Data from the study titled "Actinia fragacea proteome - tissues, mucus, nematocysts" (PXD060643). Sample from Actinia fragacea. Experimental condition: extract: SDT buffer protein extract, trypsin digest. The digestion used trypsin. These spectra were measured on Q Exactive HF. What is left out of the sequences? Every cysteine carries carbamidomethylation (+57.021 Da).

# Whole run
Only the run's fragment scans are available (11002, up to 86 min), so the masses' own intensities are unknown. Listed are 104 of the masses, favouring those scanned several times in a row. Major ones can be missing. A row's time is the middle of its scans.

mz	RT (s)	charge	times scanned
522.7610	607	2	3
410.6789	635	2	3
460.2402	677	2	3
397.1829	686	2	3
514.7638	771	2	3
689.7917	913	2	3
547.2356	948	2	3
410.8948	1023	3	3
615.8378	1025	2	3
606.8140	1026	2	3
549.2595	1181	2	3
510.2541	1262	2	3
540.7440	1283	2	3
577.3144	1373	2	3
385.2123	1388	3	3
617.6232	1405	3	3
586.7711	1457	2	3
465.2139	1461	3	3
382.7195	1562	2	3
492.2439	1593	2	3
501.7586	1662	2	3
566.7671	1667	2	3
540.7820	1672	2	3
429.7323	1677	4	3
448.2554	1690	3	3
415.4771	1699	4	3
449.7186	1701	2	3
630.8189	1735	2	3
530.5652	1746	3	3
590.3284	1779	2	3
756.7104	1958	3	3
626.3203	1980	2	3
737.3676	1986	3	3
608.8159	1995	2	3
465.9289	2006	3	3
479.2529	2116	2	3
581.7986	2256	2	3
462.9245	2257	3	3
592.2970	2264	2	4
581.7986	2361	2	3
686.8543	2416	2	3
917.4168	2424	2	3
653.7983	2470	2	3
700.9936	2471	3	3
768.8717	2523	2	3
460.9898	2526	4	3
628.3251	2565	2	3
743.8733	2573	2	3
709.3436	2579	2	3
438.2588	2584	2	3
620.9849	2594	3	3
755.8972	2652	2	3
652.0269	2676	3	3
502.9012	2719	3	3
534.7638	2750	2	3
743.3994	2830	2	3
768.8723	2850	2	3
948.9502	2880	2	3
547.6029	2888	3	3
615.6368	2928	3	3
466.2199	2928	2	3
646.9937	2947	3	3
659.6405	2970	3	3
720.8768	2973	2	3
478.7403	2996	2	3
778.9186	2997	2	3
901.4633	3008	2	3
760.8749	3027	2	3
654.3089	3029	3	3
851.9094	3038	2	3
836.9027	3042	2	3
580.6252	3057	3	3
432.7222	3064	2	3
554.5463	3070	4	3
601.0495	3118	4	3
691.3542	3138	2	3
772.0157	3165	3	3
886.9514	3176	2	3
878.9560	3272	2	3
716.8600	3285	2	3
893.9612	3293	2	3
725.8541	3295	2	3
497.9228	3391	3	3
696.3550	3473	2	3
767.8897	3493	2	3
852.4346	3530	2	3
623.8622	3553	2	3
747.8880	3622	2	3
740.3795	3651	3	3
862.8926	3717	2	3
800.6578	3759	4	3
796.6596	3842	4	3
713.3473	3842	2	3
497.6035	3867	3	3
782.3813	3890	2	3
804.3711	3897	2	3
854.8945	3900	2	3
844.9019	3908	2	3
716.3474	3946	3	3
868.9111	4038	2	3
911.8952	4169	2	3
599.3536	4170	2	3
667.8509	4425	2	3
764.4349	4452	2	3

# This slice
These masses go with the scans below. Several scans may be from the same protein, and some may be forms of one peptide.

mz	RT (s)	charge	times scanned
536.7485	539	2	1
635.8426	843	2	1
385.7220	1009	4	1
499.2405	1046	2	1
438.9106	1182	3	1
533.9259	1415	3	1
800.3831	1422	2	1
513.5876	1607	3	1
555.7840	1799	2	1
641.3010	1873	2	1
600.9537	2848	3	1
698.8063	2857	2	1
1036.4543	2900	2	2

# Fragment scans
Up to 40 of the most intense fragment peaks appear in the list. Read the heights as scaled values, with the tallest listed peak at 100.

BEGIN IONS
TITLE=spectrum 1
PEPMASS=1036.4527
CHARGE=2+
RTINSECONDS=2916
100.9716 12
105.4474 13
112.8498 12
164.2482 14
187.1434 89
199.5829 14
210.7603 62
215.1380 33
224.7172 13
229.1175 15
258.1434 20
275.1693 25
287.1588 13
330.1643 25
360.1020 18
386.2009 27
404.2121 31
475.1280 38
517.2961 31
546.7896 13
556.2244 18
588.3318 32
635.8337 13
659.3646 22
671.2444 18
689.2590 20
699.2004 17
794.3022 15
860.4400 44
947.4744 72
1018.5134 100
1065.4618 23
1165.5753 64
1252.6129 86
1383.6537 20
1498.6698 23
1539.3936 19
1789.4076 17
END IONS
Identified fragments:
y2+	275.1693
y3+	404.2121
y4+	517.2961
y5+	588.3318
y6+	659.3646
y8+	860.4400
y9+	947.4744
y10+	1018.5134
y11+	1165.5753
y12+	1252.6129
y13+	1383.6537
y14+	1498.6698
b2+	215.1380
b3+	330.1643
b6+	689.2590
y2-NH3+	258.1434
y3-H2O+	386.2009
b5-H2O+	556.2244
b6-H2O+	671.2444
a2+	187.1434
internal-ID	229.1175
internal-DDE	360.1020
internal-DDED	475.1280
Likeliest peptide: TIDDEDMSFASSNAALEQK 90%

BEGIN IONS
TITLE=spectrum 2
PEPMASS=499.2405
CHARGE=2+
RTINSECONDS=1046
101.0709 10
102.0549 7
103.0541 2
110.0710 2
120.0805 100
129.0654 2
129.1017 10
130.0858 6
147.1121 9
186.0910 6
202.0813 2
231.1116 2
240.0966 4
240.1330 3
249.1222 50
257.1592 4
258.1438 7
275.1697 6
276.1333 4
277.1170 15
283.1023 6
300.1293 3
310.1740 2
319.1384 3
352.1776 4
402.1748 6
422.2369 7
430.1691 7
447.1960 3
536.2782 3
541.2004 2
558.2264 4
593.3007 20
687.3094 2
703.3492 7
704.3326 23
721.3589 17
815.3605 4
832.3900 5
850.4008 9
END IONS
Identified fragments:
y1+	147.1121
y2+	275.1697
y3+	422.2369
y4+	536.2782
y5+	593.3007
y6+	721.3589
y7+	850.4008
b2+	277.1170
y1-H2O+	129.1017
y1-NH3+	130.0858
y2-H2O+	257.1592
y2-NH3+	258.1438
y6-NH3+	704.3326
y7-H2O+	832.3900
b5-H2O+	558.2264
a2+	249.1222
internal-FQ	276.1333
internal-QGN	300.1293
internal-GNF	319.1384
internal-QGNF	447.1960
immonium Q	101.0709
immonium E	102.0549
immonium F	120.0805
Likeliest peptide: FEQGNFQK 99%

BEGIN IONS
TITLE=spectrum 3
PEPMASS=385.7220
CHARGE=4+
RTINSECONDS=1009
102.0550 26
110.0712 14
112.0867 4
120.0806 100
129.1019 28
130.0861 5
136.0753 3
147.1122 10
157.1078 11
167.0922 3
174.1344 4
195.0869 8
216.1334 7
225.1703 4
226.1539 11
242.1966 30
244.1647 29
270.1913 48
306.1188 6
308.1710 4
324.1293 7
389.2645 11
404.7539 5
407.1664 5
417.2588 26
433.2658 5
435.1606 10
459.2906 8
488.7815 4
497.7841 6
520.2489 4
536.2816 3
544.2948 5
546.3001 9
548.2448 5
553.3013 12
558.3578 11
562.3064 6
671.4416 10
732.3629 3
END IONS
Identified fragments:
y1+	147.1122
y2+	244.1647
y4+	459.2906
y5+	558.3578
y6+	671.4416
y7++	404.7539
y8++	433.2658
y9++	497.7841
y10++	562.3064
b2+	270.1913
b3+	417.2588
b4+	546.3001
b6+	732.3629
y1-H2O+	129.1019
y1-NH3+	130.0861
y2-H2O+	226.1539
y9-H2O++	488.7815
y10-H2O++	553.3013
a2+	242.1966
a3+	389.2645
internal-GH-CO	167.0922
internal-GH	195.0869
internal-SK	216.1334
internal-EGH-H2O	306.1188
internal-GHL	308.1710
internal-EGH	324.1293
immonium E	102.0550
immonium H	110.0712
immonium R-NH3	112.0867
immonium F	120.0806
Likeliest peptide: RIFEEGHLVSKPK 99%

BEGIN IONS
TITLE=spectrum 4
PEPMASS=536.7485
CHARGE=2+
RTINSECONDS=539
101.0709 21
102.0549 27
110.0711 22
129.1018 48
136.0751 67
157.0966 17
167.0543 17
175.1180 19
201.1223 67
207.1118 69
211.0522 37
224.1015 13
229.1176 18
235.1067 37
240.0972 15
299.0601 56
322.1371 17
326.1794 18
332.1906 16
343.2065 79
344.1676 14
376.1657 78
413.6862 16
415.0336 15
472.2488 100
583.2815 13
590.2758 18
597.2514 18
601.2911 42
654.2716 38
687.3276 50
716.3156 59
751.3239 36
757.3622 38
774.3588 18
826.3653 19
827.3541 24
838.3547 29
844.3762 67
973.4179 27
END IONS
Identified fragments:
y1+	175.1180
y3+	343.2065
y4+	472.2488
y5+	601.2911
y6+	716.3156
y7+	844.3762
y8+	973.4179
b2+	229.1176
y3-NH3+	326.1794
y5-H2O+	583.2815
y7-H2O+	826.3653
y7-H2O++	413.6862
a2+	201.1223
immonium Q	101.0709
immonium E	102.0549
Likeliest peptide: VEQDEEPAR 99%

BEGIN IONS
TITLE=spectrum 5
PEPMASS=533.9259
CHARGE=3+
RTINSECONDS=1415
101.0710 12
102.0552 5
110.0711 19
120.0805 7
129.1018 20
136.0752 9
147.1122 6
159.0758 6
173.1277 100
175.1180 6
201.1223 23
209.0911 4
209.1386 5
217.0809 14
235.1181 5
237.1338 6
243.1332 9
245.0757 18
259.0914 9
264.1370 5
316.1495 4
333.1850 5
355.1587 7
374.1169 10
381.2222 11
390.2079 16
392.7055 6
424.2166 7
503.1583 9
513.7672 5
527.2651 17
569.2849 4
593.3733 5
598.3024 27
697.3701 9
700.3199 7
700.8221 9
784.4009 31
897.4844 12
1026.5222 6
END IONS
Identified fragments: -
Likeliest peptide: no reliable match

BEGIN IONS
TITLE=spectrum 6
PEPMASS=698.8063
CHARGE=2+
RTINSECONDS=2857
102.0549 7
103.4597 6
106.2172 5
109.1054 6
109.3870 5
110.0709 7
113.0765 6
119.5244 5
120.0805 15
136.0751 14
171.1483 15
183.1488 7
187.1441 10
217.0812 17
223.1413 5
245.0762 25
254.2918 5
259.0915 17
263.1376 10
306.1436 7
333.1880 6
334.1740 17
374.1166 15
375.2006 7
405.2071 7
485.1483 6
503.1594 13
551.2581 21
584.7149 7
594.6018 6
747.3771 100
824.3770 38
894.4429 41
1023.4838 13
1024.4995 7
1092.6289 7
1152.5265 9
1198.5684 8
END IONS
Identified fragments:
y3+	333.1880
y5+	551.2581
y7+	747.3771
y8+	894.4429
y9+	1023.4838
y10+	1152.5265
b2+	245.0762
b3+	374.1166
b4+	503.1594
b4-H2O+	485.1483
a2+	217.0812
internal-EE	259.0915
immonium E	102.0549
immonium F	120.0805
Likeliest peptide: DEEEFPVSMTGR 99%

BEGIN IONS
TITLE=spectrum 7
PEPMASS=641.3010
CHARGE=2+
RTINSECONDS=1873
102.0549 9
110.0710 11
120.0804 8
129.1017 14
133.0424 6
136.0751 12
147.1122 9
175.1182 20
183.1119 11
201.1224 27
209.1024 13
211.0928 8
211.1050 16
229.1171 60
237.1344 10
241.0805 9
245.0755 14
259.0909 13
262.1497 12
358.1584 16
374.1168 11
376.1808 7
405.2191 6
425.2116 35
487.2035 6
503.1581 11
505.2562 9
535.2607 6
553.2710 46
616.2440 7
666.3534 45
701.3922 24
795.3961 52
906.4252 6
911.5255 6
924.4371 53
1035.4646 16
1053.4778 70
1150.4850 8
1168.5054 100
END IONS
Identified fragments:
y1+	175.1182
y2+	262.1497
y3+	425.2116
y4+	553.2710
y5+	666.3534
y6+	795.3961
y7+	924.4371
y8+	1053.4778
y9+	1168.5054
b2+	229.1171
b3+	358.1584
b4+	487.2035
b5+	616.2440
y4-H2O+	535.2607
y7-H2O+	906.4252
y8-H2O+	1035.4646
y9-H2O+	1150.4850
b2-H2O+	211.1050
a2+	201.1224
internal-EE-H2O	241.0805
internal-DE	245.0755
internal-EE	259.0909
internal-DEE	374.1168
internal-DEEE	503.1581
immonium E	102.0549
immonium Y	136.0751
Likeliest peptide: IDEEELQYSR 99%

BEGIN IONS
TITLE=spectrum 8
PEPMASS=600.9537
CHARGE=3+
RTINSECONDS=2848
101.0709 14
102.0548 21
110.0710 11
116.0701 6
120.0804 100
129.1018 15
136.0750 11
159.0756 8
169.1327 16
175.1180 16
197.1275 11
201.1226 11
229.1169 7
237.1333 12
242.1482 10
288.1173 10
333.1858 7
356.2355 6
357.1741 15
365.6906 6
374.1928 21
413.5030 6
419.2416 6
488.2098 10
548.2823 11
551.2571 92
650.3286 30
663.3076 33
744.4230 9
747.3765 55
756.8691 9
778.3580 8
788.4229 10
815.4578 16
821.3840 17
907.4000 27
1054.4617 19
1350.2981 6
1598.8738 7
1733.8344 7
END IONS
Relative to scan 6, this peptide measures about 404.24 Da heavier. Recurring here: scan 6's y3+, y5+ and y7+. Moved by the same mass: that scan's b3+ to 778.3580 (b6+ here), b4+ to 907.4000 (b7+ here).
Identified fragments:
y1+	175.1180
y3+	333.1858
y5+	551.2571
y6+	650.3286
y7+	747.3765
y7++	374.1928
b6+	778.3580
b7+	907.4000
b8+	1054.4617
internal-TG	159.0756
internal-PV-CO	169.1327
internal-PV	197.1275
internal-LD-CO	201.1226
internal-LD	229.1169
immonium E	102.0548
immonium F	120.0804
immonium Y	136.0750
Likeliest peptide: KYLDEEEFPVSMTGR 99%

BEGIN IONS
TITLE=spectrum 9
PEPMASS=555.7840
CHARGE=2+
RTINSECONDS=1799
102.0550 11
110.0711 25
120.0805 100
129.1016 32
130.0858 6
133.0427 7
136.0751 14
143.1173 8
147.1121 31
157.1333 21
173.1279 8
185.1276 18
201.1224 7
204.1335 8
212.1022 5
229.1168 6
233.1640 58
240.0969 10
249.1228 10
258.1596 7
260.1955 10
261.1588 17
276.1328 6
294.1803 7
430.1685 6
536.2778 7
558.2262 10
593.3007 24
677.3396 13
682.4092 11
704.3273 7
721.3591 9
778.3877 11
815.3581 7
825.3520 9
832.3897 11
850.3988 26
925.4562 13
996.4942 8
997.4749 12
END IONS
Against scan 2, the neutral mass is about 113.09 Da heavier. Shared peaks include that scan's y1+, y4+, y5+, y6+ and y7+.
Identified fragments:
y1+	147.1121
y4+	536.2778
y5+	593.3007
y6+	721.3591
y7+	850.3988
y8+	997.4749
b2+	261.1588
y1-H2O+	129.1016
y1-NH3+	130.0858
y6-NH3+	704.3273
y7-H2O+	832.3897
a2+	233.1640
internal-FQ	276.1328
immonium E	102.0550
immonium F	120.0805
Likeliest peptide: LFEQGNFQK 98%

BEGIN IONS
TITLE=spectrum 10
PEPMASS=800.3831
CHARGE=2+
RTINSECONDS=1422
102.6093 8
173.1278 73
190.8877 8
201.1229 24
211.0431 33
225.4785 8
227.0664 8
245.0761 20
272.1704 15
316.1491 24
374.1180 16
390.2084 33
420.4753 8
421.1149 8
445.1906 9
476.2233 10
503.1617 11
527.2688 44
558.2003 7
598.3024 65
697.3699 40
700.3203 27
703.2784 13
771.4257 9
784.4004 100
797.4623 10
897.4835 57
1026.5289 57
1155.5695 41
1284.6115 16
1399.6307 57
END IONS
Identified fragments: -
Likeliest peptide: unknown

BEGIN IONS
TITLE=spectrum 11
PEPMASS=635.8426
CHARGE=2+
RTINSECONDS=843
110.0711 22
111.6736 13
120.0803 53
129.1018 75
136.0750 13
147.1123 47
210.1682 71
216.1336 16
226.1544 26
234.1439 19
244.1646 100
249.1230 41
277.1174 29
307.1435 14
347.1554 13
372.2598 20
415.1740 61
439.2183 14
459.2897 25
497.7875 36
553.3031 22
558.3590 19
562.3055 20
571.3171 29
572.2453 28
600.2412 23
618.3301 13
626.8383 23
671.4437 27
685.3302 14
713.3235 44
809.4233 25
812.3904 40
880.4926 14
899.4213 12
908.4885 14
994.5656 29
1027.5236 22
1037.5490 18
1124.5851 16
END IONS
Relative to scan 3, this peptide measures about 269.19 Da lighter. The peaks in common include scan 3's y1+, y2+, y4+, y5+, y6+, y9++ and y10++. Shifted by that mass: scan 3's b4+ to 277.1174 (b2+ here).
Identified fragments:
y1+	147.1123
y2+	244.1646
y3+	372.2598
y4+	459.2897
y5+	558.3590
y6+	671.4437
y9+	994.5656
y9++	497.7875
y10++	562.3055
b2+	277.1174
b5+	600.2412
b6+	713.3235
b7+	812.3904
b8+	899.4213
b9+	1027.5236
y1-H2O+	129.1018
y2-H2O+	226.1544
y10-H2O++	553.3031
a2+	249.1230
a5+	572.2453
a6+	685.3302
precursor-H2O++	626.8383
internal-SK	216.1336
immonium H	110.0711
immonium F	120.0803
Likeliest peptide: FEEGHLVSKPK 99%

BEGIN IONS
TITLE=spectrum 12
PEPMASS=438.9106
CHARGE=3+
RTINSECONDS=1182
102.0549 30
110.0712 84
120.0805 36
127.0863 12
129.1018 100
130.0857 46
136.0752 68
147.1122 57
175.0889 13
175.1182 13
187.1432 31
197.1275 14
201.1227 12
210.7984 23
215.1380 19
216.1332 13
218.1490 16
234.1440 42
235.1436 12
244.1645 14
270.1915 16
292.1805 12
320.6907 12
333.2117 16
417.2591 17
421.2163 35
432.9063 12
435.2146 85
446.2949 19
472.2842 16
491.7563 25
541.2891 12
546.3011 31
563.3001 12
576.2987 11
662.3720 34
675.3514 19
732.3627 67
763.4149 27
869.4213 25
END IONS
Against scan 3, this peptide measures about 225.15 Da lighter. The peaks in common include scan 3's b2+, b3+, b4+, b6+ and y1+. Moved by the same mass, divided by the ion's charge: that scan's y4+ to 234.1440 (y2+ here), y5+ to 333.2117 (y3+ here), y6+ to 446.2949 (y4+ here), y7++ to 292.1805 (y5++ here), y8++ to 320.6907 (y6++ here).
Identified fragments:
y1+	147.1122
y2+	234.1440
y3+	333.2117
y4+	446.2949
y5++	292.1805
y6++	320.6907
b2+	270.1915
b3+	417.2591
b4+	546.3011
b6+	732.3627
b7+	869.4213
b7++	435.2146
b8++	491.7563
b9++	541.2891
y1-H2O+	129.1018
y1-NH3+	130.0857
y2-H2O+	216.1332
y4-NH3++	215.1380
b2-NH3++	127.0863
b10-NH3++	576.2987
precursor-H2O+++	432.9063
immonium E	102.0549
immonium H	110.0712
immonium F	120.0805
Likeliest peptide: RIFEEGHLVSK 99%

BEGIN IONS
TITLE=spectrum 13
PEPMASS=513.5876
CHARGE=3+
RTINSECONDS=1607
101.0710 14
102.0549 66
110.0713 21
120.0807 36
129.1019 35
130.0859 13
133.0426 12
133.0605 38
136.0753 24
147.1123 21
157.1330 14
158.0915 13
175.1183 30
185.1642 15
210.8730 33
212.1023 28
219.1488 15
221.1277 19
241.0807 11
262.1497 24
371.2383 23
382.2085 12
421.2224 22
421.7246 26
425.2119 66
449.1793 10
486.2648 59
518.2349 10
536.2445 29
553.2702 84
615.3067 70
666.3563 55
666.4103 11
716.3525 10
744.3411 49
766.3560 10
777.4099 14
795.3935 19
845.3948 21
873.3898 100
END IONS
Against scan 7, this peptide measures about 257.15 Da heavier. The peaks in common include scan 7's y1+, y2+, y3+, y4+, y5+ and y6+. Moved by the same mass: scan 7's b2+ to 486.2648 (b4+ here), b3+ to 615.3067 (b5+ here), b5+ to 873.3898 (b7+ here).
Identified fragments:
y1+	175.1183
y2+	262.1497
y3+	425.2119
y4+	553.2702
y5+	666.3563
y6+	795.3935
b3+	371.2383
b4+	486.2648
b5+	615.3067
b7+	873.3898
y1-NH3+	158.0915
y4-NH3+	536.2445
y8-H2O++	518.2349
a7+	845.3948
immonium Q	101.0710
immonium E	102.0549
immonium Y	136.0753
Likeliest peptide: RTIDEEELQYSR 99%

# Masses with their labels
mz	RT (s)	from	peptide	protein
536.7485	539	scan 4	VEQDEEPAR	Uncharacterized protein LOC116287130 isoform X1 (A0A6P8HAV6)
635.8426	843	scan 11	FEEGHLVSKPK	Uncharacterized protein LOC116287130 isoform X1 (A0A6P8HAV6)
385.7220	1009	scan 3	RIFEEGHLVSKPK	Uncharacterized protein LOC116287130 isoform X1 (A0A6P8HAV6)
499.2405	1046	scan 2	FEQGNFQK	Uncharacterized protein LOC116287130 isoform X1 (A0A6P8HAV6)
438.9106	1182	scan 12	RIFEEGHLVSK	Uncharacterized protein LOC116287130 isoform X1 (A0A6P8HAV6)
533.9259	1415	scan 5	unknown	-
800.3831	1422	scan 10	unknown	-
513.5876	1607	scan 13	RTIDEEELQYSR	Uncharacterized protein LOC116287130 isoform X1 (A0A6P8HAV6)
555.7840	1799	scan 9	LFEQGNFQK	Uncharacterized protein LOC116287130 isoform X1 (A0A6P8HAV6)
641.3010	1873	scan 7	IDEEELQYSR	Uncharacterized protein LOC116287130 isoform X1 (A0A6P8HAV6)
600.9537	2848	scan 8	KYLDEEEFPVSMTGR	Uncharacterized protein LOC116287130 isoform X1 (A0A6P8HAV6)
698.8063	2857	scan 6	DEEEFPVSMTGR	Uncharacterized protein LOC116287130 isoform X1 (A0A6P8HAV6)
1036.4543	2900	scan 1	TIDDEDMSFASSNAALEQK	Uncharacterized protein LOC116287130 isoform X1 (A0A6P8HAV6)

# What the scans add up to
- Scans 1, 2, 3, 4, 6, 7, 8, 9, 11, 12 and 13: 11 peptides of Uncharacterized protein LOC116287130 isoform X1 (LOC116287130, A0A6P8HAV6, Actinia tenebrosa). These scans cover residues 622-633, 707-719, 775-783, 789-807, 821-835 and 839-847 of its 892 residues.